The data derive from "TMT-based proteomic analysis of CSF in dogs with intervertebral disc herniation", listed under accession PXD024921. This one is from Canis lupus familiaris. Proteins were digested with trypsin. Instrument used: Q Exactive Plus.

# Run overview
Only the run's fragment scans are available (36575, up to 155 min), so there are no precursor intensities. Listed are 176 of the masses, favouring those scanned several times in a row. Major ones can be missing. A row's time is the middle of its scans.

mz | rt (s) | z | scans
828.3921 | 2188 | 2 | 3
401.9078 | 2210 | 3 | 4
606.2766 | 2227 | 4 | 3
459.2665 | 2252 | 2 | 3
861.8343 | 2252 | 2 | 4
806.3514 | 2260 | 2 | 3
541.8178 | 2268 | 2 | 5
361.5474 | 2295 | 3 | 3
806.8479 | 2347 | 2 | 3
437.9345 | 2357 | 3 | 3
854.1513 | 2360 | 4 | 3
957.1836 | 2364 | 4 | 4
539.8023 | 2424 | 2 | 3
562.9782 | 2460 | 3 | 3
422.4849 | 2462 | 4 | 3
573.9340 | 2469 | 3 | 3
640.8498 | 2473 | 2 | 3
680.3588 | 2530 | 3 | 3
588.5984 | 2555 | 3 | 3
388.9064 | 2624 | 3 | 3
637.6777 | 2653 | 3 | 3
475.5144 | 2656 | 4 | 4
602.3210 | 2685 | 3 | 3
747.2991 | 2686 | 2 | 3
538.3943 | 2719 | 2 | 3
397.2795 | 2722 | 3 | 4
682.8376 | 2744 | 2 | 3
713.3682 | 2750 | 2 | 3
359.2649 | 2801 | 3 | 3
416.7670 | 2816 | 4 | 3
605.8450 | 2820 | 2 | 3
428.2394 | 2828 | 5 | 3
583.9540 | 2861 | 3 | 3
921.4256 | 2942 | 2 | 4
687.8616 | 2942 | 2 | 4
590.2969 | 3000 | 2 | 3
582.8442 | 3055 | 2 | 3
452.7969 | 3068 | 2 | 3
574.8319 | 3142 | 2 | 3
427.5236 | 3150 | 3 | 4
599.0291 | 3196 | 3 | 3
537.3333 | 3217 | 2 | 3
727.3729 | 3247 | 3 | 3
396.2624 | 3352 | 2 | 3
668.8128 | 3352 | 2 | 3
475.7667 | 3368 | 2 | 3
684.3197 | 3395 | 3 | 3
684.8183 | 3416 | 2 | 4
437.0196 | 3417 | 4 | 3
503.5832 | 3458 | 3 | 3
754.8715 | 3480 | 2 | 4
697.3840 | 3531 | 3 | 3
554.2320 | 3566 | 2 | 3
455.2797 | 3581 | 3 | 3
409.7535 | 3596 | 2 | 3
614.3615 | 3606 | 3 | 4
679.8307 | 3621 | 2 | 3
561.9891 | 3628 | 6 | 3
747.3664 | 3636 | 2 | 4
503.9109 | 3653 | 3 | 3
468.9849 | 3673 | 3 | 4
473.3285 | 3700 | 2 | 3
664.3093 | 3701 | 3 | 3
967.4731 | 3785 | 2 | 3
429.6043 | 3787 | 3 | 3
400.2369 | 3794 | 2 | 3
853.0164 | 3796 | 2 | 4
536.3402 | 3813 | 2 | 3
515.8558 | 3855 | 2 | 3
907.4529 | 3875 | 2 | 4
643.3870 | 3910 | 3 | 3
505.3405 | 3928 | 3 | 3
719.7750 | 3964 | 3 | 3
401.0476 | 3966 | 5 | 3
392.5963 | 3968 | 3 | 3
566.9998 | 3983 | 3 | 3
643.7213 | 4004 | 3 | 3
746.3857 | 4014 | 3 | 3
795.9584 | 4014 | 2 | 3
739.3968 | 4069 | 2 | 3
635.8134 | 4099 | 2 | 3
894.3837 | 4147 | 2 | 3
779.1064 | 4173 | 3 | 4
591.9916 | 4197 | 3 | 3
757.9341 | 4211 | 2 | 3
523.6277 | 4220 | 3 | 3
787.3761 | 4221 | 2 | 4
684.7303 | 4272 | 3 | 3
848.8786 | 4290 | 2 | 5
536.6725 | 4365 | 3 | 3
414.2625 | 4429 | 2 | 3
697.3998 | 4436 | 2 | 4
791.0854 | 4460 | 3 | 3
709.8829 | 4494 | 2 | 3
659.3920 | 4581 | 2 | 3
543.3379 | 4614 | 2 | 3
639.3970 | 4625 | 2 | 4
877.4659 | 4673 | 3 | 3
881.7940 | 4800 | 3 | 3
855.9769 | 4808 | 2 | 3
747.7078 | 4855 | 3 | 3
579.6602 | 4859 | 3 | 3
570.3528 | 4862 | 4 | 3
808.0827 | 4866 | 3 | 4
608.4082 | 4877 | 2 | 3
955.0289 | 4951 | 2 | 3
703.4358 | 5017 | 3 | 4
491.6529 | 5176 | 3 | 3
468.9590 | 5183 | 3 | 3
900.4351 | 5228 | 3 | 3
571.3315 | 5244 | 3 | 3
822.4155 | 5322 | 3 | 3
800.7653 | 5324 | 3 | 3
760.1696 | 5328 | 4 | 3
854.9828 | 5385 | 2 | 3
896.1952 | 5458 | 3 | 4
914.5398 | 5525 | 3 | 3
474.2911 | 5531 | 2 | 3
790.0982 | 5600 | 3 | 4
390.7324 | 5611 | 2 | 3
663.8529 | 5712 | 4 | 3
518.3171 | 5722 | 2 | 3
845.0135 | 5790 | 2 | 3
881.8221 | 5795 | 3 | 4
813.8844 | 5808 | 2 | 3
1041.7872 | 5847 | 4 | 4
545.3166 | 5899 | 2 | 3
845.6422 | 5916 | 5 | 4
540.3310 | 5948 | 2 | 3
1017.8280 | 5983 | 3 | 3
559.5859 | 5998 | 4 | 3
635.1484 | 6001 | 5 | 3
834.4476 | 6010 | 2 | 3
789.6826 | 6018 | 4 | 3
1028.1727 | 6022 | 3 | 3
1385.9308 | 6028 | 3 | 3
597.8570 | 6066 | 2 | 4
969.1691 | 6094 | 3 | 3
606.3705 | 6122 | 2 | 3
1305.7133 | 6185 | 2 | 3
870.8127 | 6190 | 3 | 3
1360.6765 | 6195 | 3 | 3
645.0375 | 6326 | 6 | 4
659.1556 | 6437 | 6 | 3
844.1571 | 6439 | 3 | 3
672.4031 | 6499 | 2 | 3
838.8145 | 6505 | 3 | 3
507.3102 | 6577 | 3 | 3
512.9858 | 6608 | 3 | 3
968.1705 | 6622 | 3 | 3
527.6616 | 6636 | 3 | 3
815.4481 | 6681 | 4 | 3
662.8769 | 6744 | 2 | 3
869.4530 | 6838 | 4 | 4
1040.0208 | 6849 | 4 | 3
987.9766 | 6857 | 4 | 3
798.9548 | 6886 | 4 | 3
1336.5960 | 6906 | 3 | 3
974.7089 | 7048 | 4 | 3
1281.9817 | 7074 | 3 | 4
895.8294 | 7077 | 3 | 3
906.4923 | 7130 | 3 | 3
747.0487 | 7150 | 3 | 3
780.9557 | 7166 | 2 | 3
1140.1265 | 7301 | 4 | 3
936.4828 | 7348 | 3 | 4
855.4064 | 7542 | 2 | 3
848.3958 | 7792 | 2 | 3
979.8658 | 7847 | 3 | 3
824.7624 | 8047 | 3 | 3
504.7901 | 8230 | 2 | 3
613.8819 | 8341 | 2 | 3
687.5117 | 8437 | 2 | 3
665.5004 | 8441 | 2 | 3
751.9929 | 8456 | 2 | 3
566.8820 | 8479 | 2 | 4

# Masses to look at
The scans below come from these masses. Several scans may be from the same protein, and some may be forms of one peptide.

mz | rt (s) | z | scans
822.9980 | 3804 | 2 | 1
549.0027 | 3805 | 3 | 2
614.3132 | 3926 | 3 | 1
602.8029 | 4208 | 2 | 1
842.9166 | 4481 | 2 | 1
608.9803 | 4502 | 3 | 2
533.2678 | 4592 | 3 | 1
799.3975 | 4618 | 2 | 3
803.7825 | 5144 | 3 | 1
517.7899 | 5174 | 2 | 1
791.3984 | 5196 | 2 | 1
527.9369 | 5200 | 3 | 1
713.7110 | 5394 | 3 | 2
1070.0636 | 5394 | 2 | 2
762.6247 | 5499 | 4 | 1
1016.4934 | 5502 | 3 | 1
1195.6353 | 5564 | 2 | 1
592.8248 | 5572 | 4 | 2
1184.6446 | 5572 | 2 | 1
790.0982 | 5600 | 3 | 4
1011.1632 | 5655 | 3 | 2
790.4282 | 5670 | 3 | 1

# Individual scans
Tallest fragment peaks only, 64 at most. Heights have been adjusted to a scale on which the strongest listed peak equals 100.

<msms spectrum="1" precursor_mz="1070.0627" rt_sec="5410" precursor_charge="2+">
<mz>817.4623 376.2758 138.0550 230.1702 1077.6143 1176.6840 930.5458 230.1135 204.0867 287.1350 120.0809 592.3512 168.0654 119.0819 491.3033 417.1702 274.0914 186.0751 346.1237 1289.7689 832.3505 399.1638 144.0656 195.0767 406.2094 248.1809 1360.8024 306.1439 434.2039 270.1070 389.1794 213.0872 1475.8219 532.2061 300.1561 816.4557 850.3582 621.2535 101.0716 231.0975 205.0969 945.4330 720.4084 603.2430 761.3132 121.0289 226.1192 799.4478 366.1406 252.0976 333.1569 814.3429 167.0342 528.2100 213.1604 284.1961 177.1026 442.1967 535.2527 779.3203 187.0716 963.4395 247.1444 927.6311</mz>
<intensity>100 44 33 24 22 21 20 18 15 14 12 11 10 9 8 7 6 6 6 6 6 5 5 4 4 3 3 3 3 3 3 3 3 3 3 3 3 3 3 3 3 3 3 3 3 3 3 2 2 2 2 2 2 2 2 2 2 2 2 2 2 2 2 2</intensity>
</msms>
Assignments:
| m/z | ion |
|---|---|
| 101.0716 | Q immonium |
| 120.0809 | F immonium |
| 177.1026 | int(GF-CO) |
| 187.0716 | int(DA) |
| 205.0969 | int(GF) |
| 213.0872 | b2-NH3 |
| 213.1604 | int(IV) |
| 226.1192 | int(PQ) |
| 230.1135 | b2 |
| 230.1702 | cleaved tag |
| 231.0975 | int(TE) |
| 247.1444 | int(VF) |
| 270.1070 | b3-NH3 |
| 284.1961 | int(AIV) |
| 287.1350 | b3 |
| 300.1561 | int(DAI) |
| 306.1439 | int(GFT) |
| 333.1569 | int(QGF) |
| 346.1237 | int(TED) |
| 376.2758 | y1 |
| 406.2094 | a4 |
| 434.2039 | b4 |
| 442.1967 | int(PQTD) |
| 491.3033 | y2 |
| 535.2527 | b5 |
| 592.3512 | y3 |
| 720.4084 | y4 |
| 761.3132 | b7-H2O |
| 779.3203 | b7 |
| 799.4478 | y5-H2O |
| 817.4623 | y5 |
| 832.3505 | b8-H2O |
| 850.3582 | b8 |
| 930.5458 | y6 |
| 945.4330 | b9-H2O |
| 963.4395 | b9 |
| 1077.6143 | y7 |
| 1176.6840 | y8 |
| 1289.7689 | y9 |
| 1360.8024 | y10 |
| 1475.8219 | y11 |
Top hit: TQGFTEDAIVFLPQTDK[TMT6plex]
How sure: 0.99

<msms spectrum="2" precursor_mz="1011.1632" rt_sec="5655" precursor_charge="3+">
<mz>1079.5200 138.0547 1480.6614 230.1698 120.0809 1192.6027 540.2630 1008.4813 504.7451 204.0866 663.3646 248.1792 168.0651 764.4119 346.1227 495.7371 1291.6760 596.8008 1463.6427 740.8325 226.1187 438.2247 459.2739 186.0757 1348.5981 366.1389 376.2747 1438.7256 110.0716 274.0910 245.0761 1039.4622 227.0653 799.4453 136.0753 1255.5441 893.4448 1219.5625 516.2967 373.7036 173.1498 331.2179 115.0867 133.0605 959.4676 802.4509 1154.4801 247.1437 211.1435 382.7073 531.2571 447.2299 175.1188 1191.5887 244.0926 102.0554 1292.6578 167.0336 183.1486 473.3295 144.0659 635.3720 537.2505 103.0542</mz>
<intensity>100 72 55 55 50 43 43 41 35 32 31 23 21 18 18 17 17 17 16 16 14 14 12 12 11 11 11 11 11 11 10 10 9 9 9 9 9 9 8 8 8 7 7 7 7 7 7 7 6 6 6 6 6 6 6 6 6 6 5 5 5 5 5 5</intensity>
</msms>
Assignments:
| m/z | ion |
|---|---|
| 102.0554 | E immonium |
| 120.0809 | F immonium |
| 133.0605 | y1 |
| 183.1486 | int(LP-CO) |
| 211.1435 | int(LP) |
| 226.1187 | int(PQ) |
| 230.1698 | cleaved tag |
| 244.0926 | y2-H2O |
| 245.0761 | y2-NH3 |
| 247.1437 | int(VF) |
| 331.2179 | b1 |
| 346.1227 | int(TED) |
| 459.2739 | b2 |
| 516.2967 | b3 |
| 635.3720 | a4 |
| 663.3646 | b4 |
| 740.8325 | y10^2 |
| 764.4119 | b5 |
| 799.4453 | int(PQTDK[TMT6plex]) |
| 893.4448 | b6 |
| 1008.4813 | b7 |
| 1039.4622 | y6 |
| 1079.5200 | b8 |
| 1192.6027 | b9 |
| 1255.5441 | y8 |
| 1291.6760 | b10 |
| 1438.7256 | b11 |
| 1463.6427 | y10-NH3 |
| 1480.6614 | y10 |
Top hit: [TMT6plex]-TQGFTEDAIVFLPQTDK[TMT6plex]C[Carbamidomethyl]MEEN
How sure: 0.99

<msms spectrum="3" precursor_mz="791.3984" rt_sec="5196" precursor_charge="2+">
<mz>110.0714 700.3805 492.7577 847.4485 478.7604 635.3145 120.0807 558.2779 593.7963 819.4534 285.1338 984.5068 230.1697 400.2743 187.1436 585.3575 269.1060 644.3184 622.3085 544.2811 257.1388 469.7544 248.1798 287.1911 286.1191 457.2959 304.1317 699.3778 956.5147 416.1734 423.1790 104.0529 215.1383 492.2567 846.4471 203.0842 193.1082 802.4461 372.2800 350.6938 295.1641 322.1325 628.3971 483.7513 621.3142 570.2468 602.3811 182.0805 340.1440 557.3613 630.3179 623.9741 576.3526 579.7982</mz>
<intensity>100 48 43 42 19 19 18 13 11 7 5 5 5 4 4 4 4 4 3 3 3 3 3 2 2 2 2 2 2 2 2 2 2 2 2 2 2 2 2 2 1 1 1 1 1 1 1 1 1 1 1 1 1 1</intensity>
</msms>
Assignments:
| m/z | ion |
|---|---|
| 104.0529 | M immonium |
| 110.0714 | H immonium |
| 120.0807 | F immonium |
| 182.0805 | y1 |
| 187.1436 | int(TL-CO) |
| 203.0842 | int(MA) |
| 215.1383 | int(TL) |
| 230.1697 | cleaved tag |
| 257.1388 | int(FH-CO) |
| 269.1060 | int(HM) |
| 285.1338 | int(FH) |
| 286.1191 | int(MAT-H2O) |
| 287.1911 | b1 |
| 295.1641 | y2 |
| 304.1317 | int(MAT) |
| 340.1440 | int(HMA) |
| 372.2800 | a2 |
| 400.2743 | b2 |
| 416.1734 | int(FHM) |
| 457.2959 | b3 |
| 483.7513 | b7-H2O^2 |
| 492.7577 | b7^2 |
| 557.3613 | a4 |
| 558.2779 | b8^2 |
| 585.3575 | b4 |
| 593.7963 | b9^2 |
| 635.3145 | b10-H2O^2 |
| 644.3184 | b10^2 |
| 700.3805 | b5 |
| 819.4534 | a6 |
| 847.4485 | b6 |
| 956.5147 | a7 |
| 984.5068 | b7 |
Top hit: [TMT6plex]-GLGQDFHMATLY
How sure: 0.99

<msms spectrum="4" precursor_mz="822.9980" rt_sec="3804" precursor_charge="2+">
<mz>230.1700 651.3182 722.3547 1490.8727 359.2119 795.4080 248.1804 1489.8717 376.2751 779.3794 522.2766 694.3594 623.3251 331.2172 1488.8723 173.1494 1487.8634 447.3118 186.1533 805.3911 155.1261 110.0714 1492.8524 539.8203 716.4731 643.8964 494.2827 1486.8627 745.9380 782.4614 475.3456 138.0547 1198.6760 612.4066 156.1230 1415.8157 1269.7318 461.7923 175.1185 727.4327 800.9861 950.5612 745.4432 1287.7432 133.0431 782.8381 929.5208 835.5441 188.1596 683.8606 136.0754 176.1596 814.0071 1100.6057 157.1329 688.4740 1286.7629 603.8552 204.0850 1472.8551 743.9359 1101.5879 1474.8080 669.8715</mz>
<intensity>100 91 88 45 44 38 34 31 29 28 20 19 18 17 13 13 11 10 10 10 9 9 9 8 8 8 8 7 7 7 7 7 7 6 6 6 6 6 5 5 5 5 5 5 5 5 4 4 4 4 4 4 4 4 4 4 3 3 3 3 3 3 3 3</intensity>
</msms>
Assignments:
| m/z | ion |
|---|---|
| 230.1700 | cleaved tag |
| 331.2172 | a1 |
| 359.2119 | b1 |
| 376.2751 | y1 |
| 447.3118 | y2 |
| 643.8964 | y7^2 |
| 688.4740 | a2 |
| 716.4731 | b2 |
| 782.4614 | y5 |
| 814.0071 | p-H2O^2 |
| 835.5441 | a3 |
| 929.5208 | y6 |
| 950.5612 | b4 |
| 1198.6760 | b6 |
| 1269.7318 | b7 |
| 1286.7629 | y7 |
Top hit: [TMT6plex]-EK[TMT6plex]FSTFAK[TMT6plex]
How sure: 0.99

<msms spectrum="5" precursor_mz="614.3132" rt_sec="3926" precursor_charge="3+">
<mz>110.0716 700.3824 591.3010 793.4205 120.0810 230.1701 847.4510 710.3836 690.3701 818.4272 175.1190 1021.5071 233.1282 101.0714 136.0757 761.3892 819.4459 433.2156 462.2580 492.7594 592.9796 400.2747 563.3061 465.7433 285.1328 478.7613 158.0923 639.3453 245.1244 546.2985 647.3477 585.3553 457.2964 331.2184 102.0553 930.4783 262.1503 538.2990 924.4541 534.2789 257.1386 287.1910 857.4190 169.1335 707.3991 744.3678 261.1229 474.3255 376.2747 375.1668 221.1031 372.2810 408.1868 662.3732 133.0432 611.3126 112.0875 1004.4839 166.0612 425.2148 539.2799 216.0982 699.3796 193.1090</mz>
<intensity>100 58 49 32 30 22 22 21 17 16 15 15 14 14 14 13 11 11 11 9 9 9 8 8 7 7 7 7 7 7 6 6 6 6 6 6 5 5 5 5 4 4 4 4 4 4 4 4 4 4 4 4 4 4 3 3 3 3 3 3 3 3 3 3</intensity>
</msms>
Relative to scan 3, the neutral mass is about 259.14 Da heavier. Recurring here: scan 3's b1, b2, b3, b4, b5, b6 and b7^2.
Assignments:
| m/z | ion |
|---|---|
| 101.0714 | Q immonium |
| 110.0716 | H immonium |
| 112.0875 | R-NH3 immonium |
| 120.0810 | F immonium |
| 136.0757 | Y immonium |
| 158.0923 | y1-NH3 |
| 175.1190 | y1 |
| 230.1701 | cleaved tag |
| 245.1244 | y2-NH3 |
| 257.1386 | int(FH-CO) |
| 262.1503 | y2 |
| 285.1328 | int(FH) |
| 287.1910 | b1 |
| 372.2810 | a2 |
| 400.2747 | b2 |
| 408.1868 | y3-NH3 |
| 425.2148 | y3 |
| 457.2964 | b3 |
| 492.7594 | b7^2 |
| 538.2990 | y4 |
| 585.3553 | b4 |
| 592.9796 | p-CH4SO^3 |
| 639.3453 | y5 |
| 700.3824 | b5 |
| 710.3836 | y6 |
| 793.4205 | y7-CH4SO |
| 847.4510 | b6 |
| 857.4190 | y7 |
| 930.4783 | y8-CH4SO |
Top hit: [TMT6plex]-GLGQDFHM[Oxidation]ATLYSR
How sure: 0.99

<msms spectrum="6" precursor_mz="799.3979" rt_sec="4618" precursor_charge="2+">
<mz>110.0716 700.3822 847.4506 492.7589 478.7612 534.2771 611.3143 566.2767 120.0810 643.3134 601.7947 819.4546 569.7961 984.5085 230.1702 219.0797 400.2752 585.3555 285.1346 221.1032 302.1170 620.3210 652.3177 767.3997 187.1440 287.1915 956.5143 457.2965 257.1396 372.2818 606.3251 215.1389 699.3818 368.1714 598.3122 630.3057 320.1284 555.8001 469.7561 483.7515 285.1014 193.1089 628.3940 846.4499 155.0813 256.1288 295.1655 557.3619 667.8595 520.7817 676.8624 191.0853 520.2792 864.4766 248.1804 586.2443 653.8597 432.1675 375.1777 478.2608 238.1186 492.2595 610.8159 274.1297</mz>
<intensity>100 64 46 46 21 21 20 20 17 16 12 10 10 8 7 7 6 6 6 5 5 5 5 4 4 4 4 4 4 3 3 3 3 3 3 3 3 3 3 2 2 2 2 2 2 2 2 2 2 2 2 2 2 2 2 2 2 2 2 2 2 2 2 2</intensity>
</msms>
Relative to scan 3, this peptide measures about 16.00 Da heavier. Shared peaks include scan 3's b2, b3, b4, b5, b6, b7, b7^2 and y2. Shifted by that mass, divided by the ion's charge: that scan's b8^2 to 566.2767, b9^2 to 601.7947, b10^2 to 652.3177.
Assignments:
| m/z | ion |
|---|---|
| 110.0716 | H immonium |
| 120.0810 | F immonium |
| 187.1440 | int(TL-CO) |
| 191.0853 | int(M[Oxidation]A-CO) |
| 215.1389 | int(TL) |
| 219.0797 | int(M[Oxidation]A) |
| 230.1702 | cleaved tag |
| 257.1396 | int(FH-CO) |
| 285.1014 | int(HM[Oxidation]) |
| 285.1346 | int(FH) |
| 287.1915 | b1 |
| 295.1655 | y2 |
| 302.1170 | int(M[Oxidation]AT-H2O) |
| 320.1284 | int(M[Oxidation]AT) |
| 372.2818 | a2 |
| 400.2752 | b2 |
| 432.1675 | int(FHM[Oxidation]) |
| 457.2965 | b3 |
| 483.7515 | b7-H2O^2 |
| 492.7589 | b7^2 |
| 557.3619 | a4 |
| 566.2767 | b8^2 |
| 585.3555 | b4 |
| 601.7947 | b9^2 |
| 643.3134 | b10-H2O^2 |
| 652.3177 | b10^2 |
| 700.3822 | b5 |
| 767.3997 | p-CH4SO^2 |
| 819.4546 | a6 |
| 847.4506 | b6 |
| 956.5143 | a7 |
| 984.5085 | b7 |
Top hit: [TMT6plex]-GLGQDFHM[Oxidation]ATLY
How sure: 0.99

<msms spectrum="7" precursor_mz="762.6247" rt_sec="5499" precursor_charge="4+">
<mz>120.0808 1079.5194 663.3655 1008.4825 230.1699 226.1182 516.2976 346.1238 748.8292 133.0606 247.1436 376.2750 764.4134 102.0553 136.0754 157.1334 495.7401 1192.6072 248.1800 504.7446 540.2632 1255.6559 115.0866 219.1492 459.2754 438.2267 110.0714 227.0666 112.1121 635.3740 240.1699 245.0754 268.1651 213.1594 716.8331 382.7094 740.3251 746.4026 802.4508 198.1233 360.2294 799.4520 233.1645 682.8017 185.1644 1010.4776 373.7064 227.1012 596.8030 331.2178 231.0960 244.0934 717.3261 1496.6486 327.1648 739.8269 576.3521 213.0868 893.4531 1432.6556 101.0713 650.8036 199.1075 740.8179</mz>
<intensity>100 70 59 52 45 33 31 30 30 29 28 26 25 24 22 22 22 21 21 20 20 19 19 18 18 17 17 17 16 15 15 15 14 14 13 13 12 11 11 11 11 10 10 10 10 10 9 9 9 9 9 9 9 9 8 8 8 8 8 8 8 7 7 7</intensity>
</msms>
Against scan 2, this peptide measures about 16.00 Da heavier. Shared peaks include scan 2's b3, b4, b5, b6, b7, b8, b9 and y1. Moved by the same mass, divided by the ion's charge: that scan's y10 to 1496.6486, y10^2 to 748.8292.
Assignments:
| m/z | ion |
|---|---|
| 101.0713 | Q immonium |
| 102.0553 | E immonium |
| 120.0808 | F immonium |
| 133.0606 | y1 |
| 185.1644 | int(IV-CO) |
| 198.1233 | int(PQ-CO) |
| 213.0868 | int(TE-H2O) |
| 213.1594 | int(IV) |
| 219.1492 | int(VF-CO) |
| 226.1182 | int(PQ) |
| 230.1699 | cleaved tag |
| 231.0960 | int(TE) |
| 244.0934 | y2-H2O |
| 245.0754 | y2-NH3 |
| 247.1436 | int(VF) |
| 327.1648 | int(PQT) |
| 331.2178 | b1 |
| 346.1238 | int(TED) |
| 360.2294 | int(IVF) |
| 459.2754 | b2 |
| 516.2976 | b3 |
| 635.3740 | a4 |
| 663.3655 | b4 |
| 716.8331 | y10-CH4SO^2 |
| 739.8269 | y10-H2O^2 |
| 740.3251 | y10-H2O^2 M+1 |
| 746.4026 | b5-H2O |
| 748.8292 | y10^2 |
| 764.4134 | b5 |
| 799.4520 | int(PQTDK[TMT6plex]) |
| 893.4531 | b6 |
| 1008.4825 | b7 |
| 1079.5194 | b8 |
| 1192.6072 | b9 |
| 1255.6559 | b18^2 |
| 1432.6556 | y10-CH4SO |
| 1496.6486 | y10 |
Top hit: [TMT6plex]-TQGFTEDAIVFLPQTDK[TMT6plex]C[Carbamidomethyl]M[Oxidation]EEN
How sure: 0.95

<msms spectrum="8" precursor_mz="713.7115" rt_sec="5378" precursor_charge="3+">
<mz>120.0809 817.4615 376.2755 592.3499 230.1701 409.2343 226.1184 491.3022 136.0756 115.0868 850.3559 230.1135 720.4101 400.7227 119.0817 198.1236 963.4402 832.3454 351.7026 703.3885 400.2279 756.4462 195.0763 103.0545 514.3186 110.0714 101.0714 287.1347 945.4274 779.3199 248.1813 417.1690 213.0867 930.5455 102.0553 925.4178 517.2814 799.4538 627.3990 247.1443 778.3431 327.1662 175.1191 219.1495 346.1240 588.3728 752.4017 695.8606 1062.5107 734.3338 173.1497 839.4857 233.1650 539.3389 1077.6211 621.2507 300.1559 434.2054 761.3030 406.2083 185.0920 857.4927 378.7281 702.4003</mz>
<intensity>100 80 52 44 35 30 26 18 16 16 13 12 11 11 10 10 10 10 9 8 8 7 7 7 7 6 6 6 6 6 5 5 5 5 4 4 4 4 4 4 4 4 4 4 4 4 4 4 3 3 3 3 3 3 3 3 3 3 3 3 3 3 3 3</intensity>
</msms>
Same neutral mass as scan 1, at another charge. Shared peaks include scan 1's b9, y1, y2, y3, y4, y5, y6 and y7.
Assignments:
| m/z | ion |
|---|---|
| 101.0714 | Q immonium |
| 102.0553 | E immonium |
| 120.0809 | F immonium |
| 198.1236 | int(PQ-CO) |
| 213.0867 | b2-NH3 |
| 219.1495 | int(VF-CO) |
| 226.1184 | int(PQ) |
| 230.1135 | b2 |
| 230.1701 | cleaved tag |
| 247.1443 | int(VF) |
| 287.1347 | b3 |
| 300.1559 | int(DAI) |
| 327.1662 | int(PQT) |
| 346.1240 | int(TED) |
| 351.7026 | y4-H2O^2 |
| 376.2755 | y1 |
| 400.2279 | y5-H2O^2 |
| 400.7227 | y5-NH3^2 |
| 406.2083 | a4 |
| 409.2343 | y5^2 |
| 434.2054 | b4 |
| 491.3022 | y2 |
| 592.3499 | y3 |
| 702.4003 | y4-H2O |
| 703.3885 | y4-NH3 |
| 720.4101 | y4 |
| 761.3030 | b7-H2O |
| 779.3199 | b7 |
| 799.4538 | y5-H2O |
| 817.4615 | y5 |
| 832.3454 | b8-H2O |
| 850.3559 | b8 |
| 930.5455 | y6 |
| 945.4274 | b9-H2O |
| 963.4402 | b9 |
| 1062.5107 | b10 |
| 1077.6211 | y7 |
Top hit: TQGFTEDAIVFLPQTDK[TMT6plex]
How sure: 0.99

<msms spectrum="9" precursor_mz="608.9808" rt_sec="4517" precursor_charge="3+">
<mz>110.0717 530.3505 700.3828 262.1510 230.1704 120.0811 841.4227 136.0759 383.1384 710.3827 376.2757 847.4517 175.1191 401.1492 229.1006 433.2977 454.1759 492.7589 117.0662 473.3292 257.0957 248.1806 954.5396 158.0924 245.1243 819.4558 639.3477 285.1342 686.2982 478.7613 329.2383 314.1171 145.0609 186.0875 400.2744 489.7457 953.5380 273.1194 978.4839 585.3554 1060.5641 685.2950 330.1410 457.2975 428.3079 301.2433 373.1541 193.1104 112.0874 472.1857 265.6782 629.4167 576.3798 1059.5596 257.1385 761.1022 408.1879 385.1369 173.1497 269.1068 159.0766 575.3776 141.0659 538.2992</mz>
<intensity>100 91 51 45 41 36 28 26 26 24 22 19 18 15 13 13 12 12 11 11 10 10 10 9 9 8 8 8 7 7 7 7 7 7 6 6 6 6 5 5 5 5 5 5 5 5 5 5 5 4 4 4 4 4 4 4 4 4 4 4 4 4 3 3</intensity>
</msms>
Relative to scan 5, the neutral mass is about 16.00 Da lighter. Recurring here: scan 5's b5, b6, b7^2, y1, y2, y4, y5 and y6. Moved by the same mass: that scan's y7 to 841.4227.
Assignments:
| m/z | ion |
|---|---|
| 110.0717 | H immonium |
| 112.0874 | R-NH3 immonium |
| 120.0811 | F immonium |
| 136.0759 | Y immonium |
| 158.0924 | y1-NH3 |
| 175.1191 | y1 |
| 186.0875 | int(GQ) |
| 230.1704 | cleaved tag |
| 245.1243 | y2-NH3 |
| 257.1385 | int(FH-CO) |
| 262.1510 | y2 |
| 269.1068 | int(HM) |
| 285.1342 | int(FH) |
| 400.2744 | b2 |
| 408.1879 | y3-NH3 |
| 457.2975 | b3 |
| 489.7457 | y8^2 |
| 492.7589 | b7^2 |
| 538.2992 | y4 |
| 585.3554 | b4 |
| 639.3477 | y5 |
| 700.3828 | b5 |
| 710.3827 | y6 |
| 819.4558 | a6 |
| 841.4227 | y7 |
| 847.4517 | b6 |
| 978.4839 | y8 |
Top hit: [TMT6plex]-GLGQDFHMATLYSR
How sure: 0.99

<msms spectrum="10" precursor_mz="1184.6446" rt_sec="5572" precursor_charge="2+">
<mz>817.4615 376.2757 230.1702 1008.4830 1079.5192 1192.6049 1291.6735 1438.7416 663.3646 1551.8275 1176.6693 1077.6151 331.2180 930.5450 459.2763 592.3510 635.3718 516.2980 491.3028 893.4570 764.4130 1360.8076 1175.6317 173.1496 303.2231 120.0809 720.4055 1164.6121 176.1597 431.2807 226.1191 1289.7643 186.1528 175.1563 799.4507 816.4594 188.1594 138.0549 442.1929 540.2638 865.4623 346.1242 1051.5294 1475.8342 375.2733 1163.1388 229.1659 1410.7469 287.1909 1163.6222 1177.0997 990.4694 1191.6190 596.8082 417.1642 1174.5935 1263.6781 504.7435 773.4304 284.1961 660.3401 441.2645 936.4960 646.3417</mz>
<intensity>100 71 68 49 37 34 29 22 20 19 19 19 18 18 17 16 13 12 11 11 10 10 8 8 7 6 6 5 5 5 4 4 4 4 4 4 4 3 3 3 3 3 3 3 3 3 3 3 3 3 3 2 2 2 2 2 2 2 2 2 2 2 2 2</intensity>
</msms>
Compared with scan 8, the neutral mass is about 229.16 Da heavier. Recurring here: scan 8's y1, y2, y3, y4, y5, y6 and y7. Moved by the same mass: that scan's b2 to 459.2763, b3 to 516.2980, b4 to 663.3646, b7 to 1008.4830, b8 to 1079.5192.
Assignments:
| m/z | ion |
|---|---|
| 120.0809 | F immonium |
| 226.1191 | int(PQ) |
| 230.1702 | cleaved tag |
| 284.1961 | int(AIV) |
| 303.2231 | a1 |
| 331.2180 | b1 |
| 346.1242 | int(TED) |
| 376.2757 | y1 |
| 417.1642 | int(TEDA) |
| 431.2807 | a2 |
| 441.2645 | b2-H2O |
| 442.1929 | int(PQTD) |
| 459.2763 | b2 |
| 491.3028 | y2 |
| 516.2980 | b3 |
| 592.3510 | y3 |
| 635.3718 | a4 |
| 646.3417 | b4-NH3 |
| 663.3646 | b4 |
| 720.4055 | y4 |
| 764.4130 | b5 |
| 799.4507 | y5-H2O |
| 817.4615 | y5 |
| 865.4623 | a6 |
| 893.4570 | b6 |
| 930.5450 | y6 |
| 990.4694 | b7-H2O |
| 1008.4830 | b7 |
| 1051.5294 | a8 |
| 1077.6151 | y7 |
| 1079.5192 | b8 |
| 1164.6121 | a9 |
| 1174.5935 | b9-H2O |
| 1175.6317 | p-H2O^2 |
| 1192.6049 | b9 |
| 1263.6781 | a10 |
| 1289.7643 | y9 |
| 1291.6735 | b10 |
| 1360.8076 | y10 |
| 1410.7469 | a11 |
| 1438.7416 | b11 |
| 1475.8342 | y11 |
| 1551.8275 | b12 |
Top hit: [TMT6plex]-TQGFTEDAIVFLPQTDK[TMT6plex]
How sure: 0.99

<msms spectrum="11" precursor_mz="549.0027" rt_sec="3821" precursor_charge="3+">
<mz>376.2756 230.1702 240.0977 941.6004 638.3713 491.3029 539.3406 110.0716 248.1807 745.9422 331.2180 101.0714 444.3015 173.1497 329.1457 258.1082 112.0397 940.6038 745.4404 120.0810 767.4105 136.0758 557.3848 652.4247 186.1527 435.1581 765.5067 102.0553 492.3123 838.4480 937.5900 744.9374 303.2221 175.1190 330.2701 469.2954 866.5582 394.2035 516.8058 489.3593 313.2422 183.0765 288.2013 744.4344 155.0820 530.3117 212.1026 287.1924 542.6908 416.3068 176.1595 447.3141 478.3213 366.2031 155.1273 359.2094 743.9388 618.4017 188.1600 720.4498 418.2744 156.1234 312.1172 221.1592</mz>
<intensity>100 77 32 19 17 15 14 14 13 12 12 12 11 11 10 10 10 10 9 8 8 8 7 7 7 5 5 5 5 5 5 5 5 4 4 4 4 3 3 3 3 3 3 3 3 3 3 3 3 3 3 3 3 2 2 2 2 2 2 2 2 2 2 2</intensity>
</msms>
Same neutral mass as scan 4, at another charge and at about the same time. Recurring here: that scan's b1, y1 and y2.
Assignments:
| m/z | ion |
|---|---|
| 102.0553 | E immonium |
| 120.0810 | F immonium |
| 230.1702 | cleaved tag |
| 331.2180 | a1 |
| 359.2094 | b1 |
| 376.2756 | y1 |
| 447.3141 | y2 |
Top hit: [TMT6plex]-EK[TMT6plex]FSTFAK[TMT6plex]
How sure: 0.90

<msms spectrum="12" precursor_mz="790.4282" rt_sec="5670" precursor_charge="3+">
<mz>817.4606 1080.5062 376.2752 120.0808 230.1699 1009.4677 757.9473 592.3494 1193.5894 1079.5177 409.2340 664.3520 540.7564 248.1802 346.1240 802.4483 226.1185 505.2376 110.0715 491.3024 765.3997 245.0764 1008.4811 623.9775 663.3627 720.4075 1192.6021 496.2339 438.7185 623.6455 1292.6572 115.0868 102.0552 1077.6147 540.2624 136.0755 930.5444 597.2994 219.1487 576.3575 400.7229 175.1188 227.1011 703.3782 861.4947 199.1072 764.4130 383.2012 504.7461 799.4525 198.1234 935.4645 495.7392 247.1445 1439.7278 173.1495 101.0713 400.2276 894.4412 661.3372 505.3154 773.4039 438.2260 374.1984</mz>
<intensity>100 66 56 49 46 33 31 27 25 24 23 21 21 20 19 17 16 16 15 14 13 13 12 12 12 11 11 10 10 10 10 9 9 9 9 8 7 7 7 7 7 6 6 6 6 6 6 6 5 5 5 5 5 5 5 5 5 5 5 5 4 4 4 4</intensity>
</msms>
Against scan 10, the neutral mass is about 0.99 Da heavier. Shared peaks include that scan's y1, y2, y3, y4, y5, y6 and y7. Moved by the same mass: that scan's b4 to 664.3520, b5 to 765.3997, b6 to 894.4412, b7 to 1009.4677, b8 to 1080.5062.
Assignments:
| m/z | ion |
|---|---|
| 101.0713 | Q immonium |
| 102.0552 | E immonium |
| 120.0808 | F immonium |
| 198.1234 | int(PQ-CO) |
| 219.1487 | int(VF-CO) |
| 226.1185 | int(PQ) |
| 230.1699 | cleaved tag |
| 245.0764 | int(ED) |
| 247.1445 | int(VF) |
| 346.1240 | int(TED) |
| 376.2752 | y1 |
| 400.2276 | y5-H2O^2 |
| 400.7229 | y5-NH3^2 |
| 409.2340 | y5^2 |
| 491.3024 | y2 |
| 592.3494 | y3 |
| 664.3520 | b4 |
| 703.3782 | y4-NH3 |
| 720.4075 | y4 |
| 765.3997 | b5 |
| 799.4525 | y5-H2O |
| 817.4606 | y5 |
| 894.4412 | b6 |
| 930.5444 | y6 |
| 1009.4677 | b7 |
| 1077.6147 | y7 |
| 1080.5062 | b8 |
| 1193.5894 | b9 |
| 1292.6572 | b10 |
| 1439.7278 | b11 |
Top hit: [TMT6plex]-TQ[Deamidated]GFTEDAIVFLPQTDK[TMT6plex]
How sure: 0.95

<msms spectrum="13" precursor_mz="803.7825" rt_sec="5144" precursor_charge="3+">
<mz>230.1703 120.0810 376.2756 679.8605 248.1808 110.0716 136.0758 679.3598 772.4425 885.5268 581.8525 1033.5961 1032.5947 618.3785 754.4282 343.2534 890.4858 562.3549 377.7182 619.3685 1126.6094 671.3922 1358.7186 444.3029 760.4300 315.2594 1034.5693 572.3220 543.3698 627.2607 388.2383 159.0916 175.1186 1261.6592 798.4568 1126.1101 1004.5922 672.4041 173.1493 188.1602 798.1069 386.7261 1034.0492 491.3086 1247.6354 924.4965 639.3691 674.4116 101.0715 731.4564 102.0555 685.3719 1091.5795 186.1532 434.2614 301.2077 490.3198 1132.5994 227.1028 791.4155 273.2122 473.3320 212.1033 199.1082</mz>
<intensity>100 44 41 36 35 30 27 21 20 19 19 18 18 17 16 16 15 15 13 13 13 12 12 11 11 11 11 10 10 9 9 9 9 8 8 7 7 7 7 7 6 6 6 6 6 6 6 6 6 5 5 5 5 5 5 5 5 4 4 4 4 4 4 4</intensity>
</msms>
Assignments:
| m/z | ion |
|---|---|
| 102.0555 | E immonium |
| 159.0916 | W immonium |
| 230.1703 | cleaved tag |
| 315.2594 | a1 |
| 343.2534 | b1 |
| 376.2756 | y1 |
| 444.3029 | b2 |
| 543.3698 | b3 |
| 562.3549 | y2 |
| 581.8525 | y5^2 |
| 639.3691 | y6^2 |
| 674.4116 | b4 |
| 760.4300 | y8^2 |
| 798.1069 | p-NH3^3 |
| 890.4858 | b6 |
| 924.4965 | b12^2 |
| 1034.0492 | y13^2 |
| 1247.6354 | b9 |
Top hit: [TMT6plex]-LTVMTDLEDK[TMT6plex]NEWK[TMT6plex]
How sure: 0.99

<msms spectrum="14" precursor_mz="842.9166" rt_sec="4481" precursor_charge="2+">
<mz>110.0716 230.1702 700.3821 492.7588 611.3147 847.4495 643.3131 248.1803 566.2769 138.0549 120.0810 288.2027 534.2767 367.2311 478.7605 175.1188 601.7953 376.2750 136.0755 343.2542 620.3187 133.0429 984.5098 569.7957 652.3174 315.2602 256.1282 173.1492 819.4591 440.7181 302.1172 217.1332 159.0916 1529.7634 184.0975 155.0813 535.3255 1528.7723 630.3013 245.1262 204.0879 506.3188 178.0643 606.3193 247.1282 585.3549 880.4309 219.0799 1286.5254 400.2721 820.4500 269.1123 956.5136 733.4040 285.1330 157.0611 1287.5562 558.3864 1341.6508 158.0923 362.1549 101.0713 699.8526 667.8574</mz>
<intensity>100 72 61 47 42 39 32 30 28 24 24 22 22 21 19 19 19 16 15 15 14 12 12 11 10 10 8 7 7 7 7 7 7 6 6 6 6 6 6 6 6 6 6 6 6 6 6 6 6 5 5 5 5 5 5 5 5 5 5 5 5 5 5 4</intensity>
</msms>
Relative to scan 6, the neutral mass is about 87.04 Da heavier. The peaks in common include scan 6's b4, b5, b6, b7, b7^2, b8^2, b9^2 and b10^2.
Assignments:
| m/z | ion |
|---|---|
| 101.0713 | Q immonium |
| 110.0716 | H immonium |
| 120.0810 | F immonium |
| 136.0755 | Y immonium |
| 219.0799 | int(M[Oxidation]A) |
| 230.1702 | cleaved tag |
| 269.1123 | y2 |
| 285.1330 | int(FH) |
| 400.2721 | b2 |
| 492.7588 | b7^2 |
| 566.2769 | b8^2 |
| 585.3549 | b4 |
| 601.7953 | b9^2 |
| 643.3131 | b10-H2O^2 |
| 652.3174 | b10^2 |
| 699.8526 | b11-H2O^2 |
| 700.3821 | b5 |
| 819.4591 | a6 |
| 847.4495 | b6 |
| 956.5136 | a7 |
| 984.5098 | b7 |
Top hit: [TMT6plex]-GLGQDFHM[Oxidation]ATLYS
How sure: 0.98

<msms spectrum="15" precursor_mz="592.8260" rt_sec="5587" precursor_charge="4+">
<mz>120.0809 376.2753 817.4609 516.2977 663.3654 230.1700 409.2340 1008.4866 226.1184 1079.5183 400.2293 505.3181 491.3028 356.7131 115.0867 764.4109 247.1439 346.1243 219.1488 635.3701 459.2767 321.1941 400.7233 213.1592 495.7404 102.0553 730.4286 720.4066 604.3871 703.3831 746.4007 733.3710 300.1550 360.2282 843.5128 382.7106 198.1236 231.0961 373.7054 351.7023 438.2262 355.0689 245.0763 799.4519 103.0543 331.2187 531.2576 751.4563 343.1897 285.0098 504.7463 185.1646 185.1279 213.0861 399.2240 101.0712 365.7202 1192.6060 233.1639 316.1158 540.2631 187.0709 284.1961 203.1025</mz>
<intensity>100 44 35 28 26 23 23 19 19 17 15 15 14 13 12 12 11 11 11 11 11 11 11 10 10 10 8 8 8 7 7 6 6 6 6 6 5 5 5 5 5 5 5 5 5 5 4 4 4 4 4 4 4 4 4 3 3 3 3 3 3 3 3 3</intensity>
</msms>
Same neutral mass as scan 10, at another charge and at about the same time. The peaks in common include that scan's b5, b7, b8, b9, y1, y2, y4 and y5.
Assignments:
| m/z | ion |
|---|---|
| 101.0712 | Q immonium |
| 102.0553 | E immonium |
| 120.0809 | F immonium |
| 185.1279 | int(AI) |
| 185.1646 | int(IV-CO) |
| 187.0709 | int(DA) |
| 198.1236 | int(PQ-CO) |
| 203.1025 | int(TE-CO) |
| 213.0861 | int(TE-H2O) |
| 213.1592 | int(IV) |
| 219.1488 | int(VF-CO) |
| 226.1184 | int(PQ) |
| 230.1700 | cleaved tag |
| 231.0961 | int(TE) |
| 245.0763 | int(ED) |
| 247.1439 | int(VF) |
| 284.1961 | int(AIV) |
| 300.1550 | int(DAI) |
| 316.1158 | int(EDA) |
| 331.2187 | b1 |
| 346.1243 | int(TED) |
| 351.7023 | y4-H2O^2 |
| 360.2282 | int(IVF) |
| 376.2753 | y1 |
| 399.2240 | int(DAIV) |
| 400.2293 | y5-H2O^2 |
| 400.7233 | y5-NH3^2 |
| 409.2340 | y5^2 |
| 459.2767 | b2 |
| 491.3028 | y2 |
| 516.2977 | b3 |
| 635.3701 | a4 |
| 663.3654 | b4 |
| 703.3831 | y4-NH3 |
| 720.4066 | y4 |
| 746.4007 | b5-H2O |
| 764.4109 | b5 |
| 799.4519 | y5-H2O |
| 817.4609 | y5 |
| 1008.4866 | b7 |
| 1079.5183 | b8 |
| 1192.6060 | b9 |
Top hit: [TMT6plex]-TQGFTEDAIVFLPQTDK[TMT6plex]
How sure: 0.99

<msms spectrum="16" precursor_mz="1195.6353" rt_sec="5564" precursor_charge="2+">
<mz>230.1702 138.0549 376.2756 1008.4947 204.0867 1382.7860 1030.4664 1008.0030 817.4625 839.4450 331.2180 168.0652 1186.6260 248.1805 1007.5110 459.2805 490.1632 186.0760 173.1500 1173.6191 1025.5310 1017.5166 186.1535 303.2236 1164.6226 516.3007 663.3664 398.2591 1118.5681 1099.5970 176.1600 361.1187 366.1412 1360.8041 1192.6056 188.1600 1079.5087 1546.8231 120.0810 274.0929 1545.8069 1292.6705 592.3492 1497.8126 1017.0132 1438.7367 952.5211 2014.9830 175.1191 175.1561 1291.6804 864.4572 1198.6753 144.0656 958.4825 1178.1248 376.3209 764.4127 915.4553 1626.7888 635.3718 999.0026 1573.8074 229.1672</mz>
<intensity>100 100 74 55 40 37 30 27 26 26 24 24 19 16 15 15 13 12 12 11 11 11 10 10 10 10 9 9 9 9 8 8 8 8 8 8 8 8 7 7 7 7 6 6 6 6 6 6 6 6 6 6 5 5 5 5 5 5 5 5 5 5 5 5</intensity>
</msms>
Assignments: no assignments
Top hit: unidentified

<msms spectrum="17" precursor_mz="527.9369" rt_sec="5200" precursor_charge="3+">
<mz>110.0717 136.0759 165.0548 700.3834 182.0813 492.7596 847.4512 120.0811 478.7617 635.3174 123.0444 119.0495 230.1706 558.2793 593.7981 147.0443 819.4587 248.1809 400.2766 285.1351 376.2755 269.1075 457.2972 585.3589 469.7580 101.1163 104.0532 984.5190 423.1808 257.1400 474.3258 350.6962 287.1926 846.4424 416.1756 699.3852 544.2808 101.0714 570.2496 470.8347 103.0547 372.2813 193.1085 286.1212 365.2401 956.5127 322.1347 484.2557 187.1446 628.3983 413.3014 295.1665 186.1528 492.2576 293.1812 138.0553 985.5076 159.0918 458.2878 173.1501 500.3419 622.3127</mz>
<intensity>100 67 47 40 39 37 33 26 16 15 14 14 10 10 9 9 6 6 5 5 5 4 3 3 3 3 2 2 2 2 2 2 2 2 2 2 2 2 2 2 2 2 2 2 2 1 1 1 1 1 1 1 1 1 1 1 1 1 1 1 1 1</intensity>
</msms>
The same neutral mass as scan 3, in a different charge state and at about the same time. Recurring here: scan 3's b5, b6, b7, b7^2, b8^2, b9^2, y1 and y2.
Assignments:
| m/z | ion |
|---|---|
| 101.0714 | Q immonium |
| 104.0532 | M immonium |
| 110.0717 | H immonium |
| 120.0811 | F immonium |
| 136.0759 | Y immonium |
| 182.0813 | y1 |
| 230.1706 | cleaved tag |
| 257.1400 | int(FH-CO) |
| 269.1075 | int(HM) |
| 285.1351 | int(FH) |
| 287.1926 | b1 |
| 295.1665 | y2 |
| 372.2813 | a2 |
| 400.2766 | b2 |
| 416.1756 | int(FHM) |
| 457.2972 | b3 |
| 492.7596 | b7^2 |
| 558.2793 | b8^2 |
| 585.3589 | b4 |
| 593.7981 | b9^2 |
| 635.3174 | b10-H2O^2 |
| 700.3834 | b5 |
| 819.4587 | a6 |
| 847.4512 | b6 |
| 956.5127 | a7 |
| 984.5190 | b7 |
Top hit: [TMT6plex]-GLGQDFHMATLY
How sure: 0.99

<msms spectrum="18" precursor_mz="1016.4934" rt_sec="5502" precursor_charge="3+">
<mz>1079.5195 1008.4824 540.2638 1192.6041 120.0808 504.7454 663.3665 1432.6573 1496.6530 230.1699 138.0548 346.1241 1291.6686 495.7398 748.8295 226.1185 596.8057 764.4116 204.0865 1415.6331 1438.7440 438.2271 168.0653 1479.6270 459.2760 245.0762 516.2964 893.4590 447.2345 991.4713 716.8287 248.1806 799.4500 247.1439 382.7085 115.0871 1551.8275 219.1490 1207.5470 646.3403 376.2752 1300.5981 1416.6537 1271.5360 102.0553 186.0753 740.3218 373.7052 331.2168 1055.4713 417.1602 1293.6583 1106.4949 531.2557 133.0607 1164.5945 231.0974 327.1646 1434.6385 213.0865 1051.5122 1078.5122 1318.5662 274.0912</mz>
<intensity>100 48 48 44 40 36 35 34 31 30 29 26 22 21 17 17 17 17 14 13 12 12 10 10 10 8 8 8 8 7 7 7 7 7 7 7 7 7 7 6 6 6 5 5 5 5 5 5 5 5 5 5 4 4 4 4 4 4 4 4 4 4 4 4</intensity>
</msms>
The same neutral mass as scan 7, at another charge and at about the same time. The peaks in common include scan 7's b5, b6, b7, b8, b9, y1, y10 and y10^2.
Assignments:
| m/z | ion |
|---|---|
| 102.0553 | E immonium |
| 120.0808 | F immonium |
| 133.0607 | y1 |
| 213.0865 | int(TE-H2O) |
| 219.1490 | int(VF-CO) |
| 226.1185 | int(PQ) |
| 230.1699 | cleaved tag |
| 231.0974 | int(TE) |
| 245.0762 | y2-NH3 |
| 247.1439 | int(VF) |
| 327.1646 | int(PQT) |
| 331.2168 | b1 |
| 346.1241 | int(TED) |
| 417.1602 | int(TEDA) |
| 459.2760 | b2 |
| 516.2964 | b3 |
| 646.3403 | b4-NH3 |
| 663.3665 | b4 |
| 716.8287 | y10-CH4SO^2 |
| 740.3218 | y10-NH3^2 |
| 748.8295 | y10^2 |
| 764.4116 | b5 |
| 799.4500 | int(PQTDK[TMT6plex]) |
| 893.4590 | b6 |
| 991.4713 | y6-CH4SO |
| 1008.4824 | b7 |
| 1055.4713 | y6 |
| 1079.5195 | b8 |
| 1106.4949 | y7-CH4SO |
| 1192.6041 | b9 |
| 1207.5470 | y8-CH4SO |
| 1271.5360 | y8 |
| 1291.6686 | b10 |
| 1432.6573 | y10-CH4SO |
| 1438.7440 | b11 |
| 1479.6270 | y10-NH3 |
| 1496.6530 | y10 |
| 1551.8275 | b12 |
Top hit: [TMT6plex]-TQGFTEDAIVFLPQTDK[TMT6plex]C[Carbamidomethyl]M[Oxidation]EEN
How sure: 0.99

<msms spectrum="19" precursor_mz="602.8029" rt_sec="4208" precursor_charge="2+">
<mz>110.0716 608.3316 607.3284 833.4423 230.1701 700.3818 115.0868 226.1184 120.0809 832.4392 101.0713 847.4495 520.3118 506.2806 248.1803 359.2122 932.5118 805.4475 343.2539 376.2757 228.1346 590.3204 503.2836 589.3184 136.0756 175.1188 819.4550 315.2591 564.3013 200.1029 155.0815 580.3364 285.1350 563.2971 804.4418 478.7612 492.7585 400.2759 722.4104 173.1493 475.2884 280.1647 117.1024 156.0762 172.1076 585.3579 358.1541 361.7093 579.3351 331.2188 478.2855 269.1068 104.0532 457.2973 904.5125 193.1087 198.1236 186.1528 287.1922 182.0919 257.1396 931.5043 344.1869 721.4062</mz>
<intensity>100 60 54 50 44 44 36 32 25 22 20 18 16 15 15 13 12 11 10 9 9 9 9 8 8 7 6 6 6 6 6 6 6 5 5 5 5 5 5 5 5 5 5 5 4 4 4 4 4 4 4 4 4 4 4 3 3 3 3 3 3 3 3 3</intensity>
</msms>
Against scan 3, this peptide measures about 377.19 Da lighter. Shared peaks include scan 3's b1, b2, b3, b4, b5, b6 and b7^2.
Assignments:
| m/z | ion |
|---|---|
| 101.0713 | Q immonium |
| 104.0532 | M immonium |
| 110.0716 | H immonium |
| 120.0809 | F immonium |
| 230.1701 | cleaved tag |
| 287.1922 | b1 |
| 358.1541 | y3 |
| 400.2759 | b2 |
| 457.2973 | b3 |
| 492.7585 | b7^2 |
| 585.3579 | b4 |
| 700.3818 | b5 |
| 819.4550 | a6 |
| 847.4495 | b6 |
Top hit: [TMT6plex]-GLGQDFHMA
How sure: 0.75

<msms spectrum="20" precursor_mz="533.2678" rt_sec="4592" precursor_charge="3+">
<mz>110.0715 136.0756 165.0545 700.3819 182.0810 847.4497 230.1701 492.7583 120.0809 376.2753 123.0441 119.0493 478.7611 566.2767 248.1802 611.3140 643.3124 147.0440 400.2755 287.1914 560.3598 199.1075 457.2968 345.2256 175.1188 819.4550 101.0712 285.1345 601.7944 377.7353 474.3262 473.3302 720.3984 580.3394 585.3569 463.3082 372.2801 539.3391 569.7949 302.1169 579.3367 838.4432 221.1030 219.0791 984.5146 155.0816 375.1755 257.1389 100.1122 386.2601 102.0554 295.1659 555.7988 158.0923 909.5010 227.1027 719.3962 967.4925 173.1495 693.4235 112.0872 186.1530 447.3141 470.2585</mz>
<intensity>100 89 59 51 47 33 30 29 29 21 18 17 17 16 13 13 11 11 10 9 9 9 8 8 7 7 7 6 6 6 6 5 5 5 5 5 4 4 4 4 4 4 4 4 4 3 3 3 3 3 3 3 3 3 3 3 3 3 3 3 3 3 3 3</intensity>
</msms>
Same neutral mass as scan 6, in a different charge state and at about the same time. Shared peaks include scan 6's b4, b5, b6, b7, b7^2, b8^2, b9^2 and y2.
Assignments:
| m/z | ion |
|---|---|
| 101.0712 | Q immonium |
| 110.0715 | H immonium |
| 120.0809 | F immonium |
| 136.0756 | Y immonium |
| 182.0810 | y1 |
| 219.0791 | int(M[Oxidation]A) |
| 230.1701 | cleaved tag |
| 257.1389 | int(FH-CO) |
| 285.1345 | int(FH) |
| 287.1914 | b1 |
| 295.1659 | y2 |
| 372.2801 | a2 |
| 400.2755 | b2 |
| 457.2968 | b3 |
| 492.7583 | b7^2 |
| 566.2767 | b8^2 |
| 585.3569 | b4 |
| 601.7944 | b9^2 |
| 643.3124 | b10-H2O^2 |
| 700.3819 | b5 |
| 819.4550 | a6 |
| 847.4497 | b6 |
| 984.5146 | b7 |
Top hit: [TMT6plex]-GLGQDFHM[Oxidation]ATLY
How sure: 0.99

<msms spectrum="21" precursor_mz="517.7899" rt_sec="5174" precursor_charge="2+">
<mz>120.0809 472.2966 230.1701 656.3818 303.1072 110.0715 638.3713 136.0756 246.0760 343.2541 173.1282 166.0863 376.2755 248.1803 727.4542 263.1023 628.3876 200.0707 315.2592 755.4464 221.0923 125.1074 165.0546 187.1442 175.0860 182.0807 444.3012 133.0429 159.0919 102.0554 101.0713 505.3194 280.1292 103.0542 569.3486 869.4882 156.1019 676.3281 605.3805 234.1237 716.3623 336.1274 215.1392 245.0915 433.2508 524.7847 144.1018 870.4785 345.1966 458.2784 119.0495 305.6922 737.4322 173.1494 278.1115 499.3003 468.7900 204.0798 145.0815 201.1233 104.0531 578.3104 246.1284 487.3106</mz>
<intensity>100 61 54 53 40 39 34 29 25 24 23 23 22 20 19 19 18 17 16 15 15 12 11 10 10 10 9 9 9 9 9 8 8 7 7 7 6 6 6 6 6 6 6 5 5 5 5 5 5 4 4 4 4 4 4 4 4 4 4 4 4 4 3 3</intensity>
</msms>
Assignments:
| m/z | ion |
|---|---|
| 102.0554 | E immonium |
| 120.0809 | F immonium |
| 166.0863 | y1 |
| 230.1701 | cleaved tag |
| 263.1023 | y2-NH3 |
| 280.1292 | y2 |
| 315.2592 | a1 |
| 343.2541 | b1 |
| 444.3012 | a2 |
| 472.2966 | b2 |
| 569.3486 | b3 |
| 628.3876 | a4 |
| 638.3713 | b4-H2O |
| 656.3818 | b4 |
| 727.4542 | a5 |
| 737.4322 | b5-H2O |
| 755.4464 | b5 |
| 869.4882 | b6 |
Top hit: [TMT6plex]-IEPSVNF
How sure: 0.98

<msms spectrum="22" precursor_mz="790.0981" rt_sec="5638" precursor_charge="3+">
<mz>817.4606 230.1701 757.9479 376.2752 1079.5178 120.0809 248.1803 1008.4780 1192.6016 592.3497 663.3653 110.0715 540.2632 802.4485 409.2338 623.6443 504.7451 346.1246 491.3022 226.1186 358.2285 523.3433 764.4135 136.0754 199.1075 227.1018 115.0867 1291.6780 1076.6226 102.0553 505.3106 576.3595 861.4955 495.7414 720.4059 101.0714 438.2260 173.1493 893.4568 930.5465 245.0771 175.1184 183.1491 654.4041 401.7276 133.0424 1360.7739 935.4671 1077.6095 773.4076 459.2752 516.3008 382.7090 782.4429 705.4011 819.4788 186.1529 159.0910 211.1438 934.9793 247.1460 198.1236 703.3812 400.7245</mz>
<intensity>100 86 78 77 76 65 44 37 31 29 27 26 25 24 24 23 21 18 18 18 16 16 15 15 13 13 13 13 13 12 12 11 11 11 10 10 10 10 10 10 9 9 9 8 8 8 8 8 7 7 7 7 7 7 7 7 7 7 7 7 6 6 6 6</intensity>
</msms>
The same neutral mass as scan 10, at another charge. The peaks in common include that scan's b10, y1, y2, y3, y4, y5, y6 and y7.
Assignments:
| m/z | ion |
|---|---|
| 101.0714 | Q immonium |
| 102.0553 | E immonium |
| 120.0809 | F immonium |
| 183.1491 | int(LP-CO) |
| 198.1236 | int(PQ-CO) |
| 211.1438 | int(LP) |
| 226.1186 | int(PQ) |
| 230.1701 | cleaved tag |
| 245.0771 | int(ED) |
| 247.1460 | int(VF) |
| 346.1246 | int(TED) |
| 376.2752 | y1 |
| 400.7245 | y5-NH3^2 |
| 409.2338 | y5^2 |
| 459.2752 | b2 |
| 491.3022 | y2 |
| 516.3008 | b3 |
| 592.3497 | y3 |
| 663.3653 | b4 |
| 703.3812 | y4-NH3 |
| 720.4059 | y4 |
| 764.4135 | b5 |
| 817.4606 | y5 |
| 893.4568 | b6 |
| 930.5465 | y6 |
| 1008.4780 | b7 |
| 1077.6095 | y7 |
| 1079.5178 | b8 |
| 1192.6016 | b9 |
| 1291.6780 | b10 |
Top hit: [TMT6plex]-TQGFTEDAIVFLPQTDK[TMT6plex]
How sure: 0.99

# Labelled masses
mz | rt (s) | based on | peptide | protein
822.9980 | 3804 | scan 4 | [TMT6plex]-EK[TMT6plex]FSTFAK[TMT6plex] | PTGDS
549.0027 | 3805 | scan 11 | [TMT6plex]-EK[TMT6plex]FSTFAK[TMT6plex] | PTGDS
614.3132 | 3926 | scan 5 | [TMT6plex]-GLGQDFHM[Oxidation]ATLYSR | PTGDS
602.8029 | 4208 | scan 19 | [TMT6plex]-GLGQDFHMA (uncertain) | PTGDS, if the peptide is right
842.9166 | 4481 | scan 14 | [TMT6plex]-GLGQDFHM[Oxidation]ATLYS | PTGDS
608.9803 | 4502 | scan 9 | [TMT6plex]-GLGQDFHMATLYSR | PTGDS
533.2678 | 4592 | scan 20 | [TMT6plex]-GLGQDFHM[Oxidation]ATLY | PTGDS
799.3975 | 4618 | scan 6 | [TMT6plex]-GLGQDFHM[Oxidation]ATLY | PTGDS
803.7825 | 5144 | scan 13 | [TMT6plex]-LTVMTDLEDK[TMT6plex]NEWK[TMT6plex] | LMAN2
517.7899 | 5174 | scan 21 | [TMT6plex]-IEPSVNF | LMAN2
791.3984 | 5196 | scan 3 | [TMT6plex]-GLGQDFHMATLY | PTGDS
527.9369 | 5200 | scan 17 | [TMT6plex]-GLGQDFHMATLY | PTGDS
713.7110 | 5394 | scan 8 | TQGFTEDAIVFLPQTDK[TMT6plex] | PTGDS
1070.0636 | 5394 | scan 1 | TQGFTEDAIVFLPQTDK[TMT6plex] | PTGDS
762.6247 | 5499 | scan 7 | [TMT6plex]-TQGFTEDAIVFLPQTDK[TMT6plex]C[Carbamidomethyl]M[Oxidation]EEN | PTGDS
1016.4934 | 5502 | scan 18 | [TMT6plex]-TQGFTEDAIVFLPQTDK[TMT6plex]C[Carbamidomethyl]M[Oxidation]EEN | PTGDS
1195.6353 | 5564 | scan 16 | unassigned | -
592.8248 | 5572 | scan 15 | [TMT6plex]-TQGFTEDAIVFLPQTDK[TMT6plex] | PTGDS
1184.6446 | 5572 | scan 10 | [TMT6plex]-TQGFTEDAIVFLPQTDK[TMT6plex] | PTGDS
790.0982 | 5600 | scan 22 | [TMT6plex]-TQGFTEDAIVFLPQTDK[TMT6plex] | PTGDS
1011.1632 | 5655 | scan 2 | [TMT6plex]-TQGFTEDAIVFLPQTDK[TMT6plex]C[Carbamidomethyl]MEEN | PTGDS
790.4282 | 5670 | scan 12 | [TMT6plex]-TQ[Deamidated]GFTEDAIVFLPQTDK[TMT6plex] | PTGDS

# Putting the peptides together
- Scans 1, 2, 3, 4, 5, 6, 7, 8, 9, 10, 11, 12, 14, 15, 17, 18, 20 and 22: 6 peptides of Prostaglandin-H2 D-isomerase (PTGDS, Q9XS65). These scans cover residues 138-151 and 161-190 of its 191 residues. Scan 19 may belong here too.
- Scans 13 and 21: 2 peptides of Vesicular integral-membrane protein VIP36 (LMAN2, P49256). These scans cover residues 224-237 and 292-298 of its 356 residues.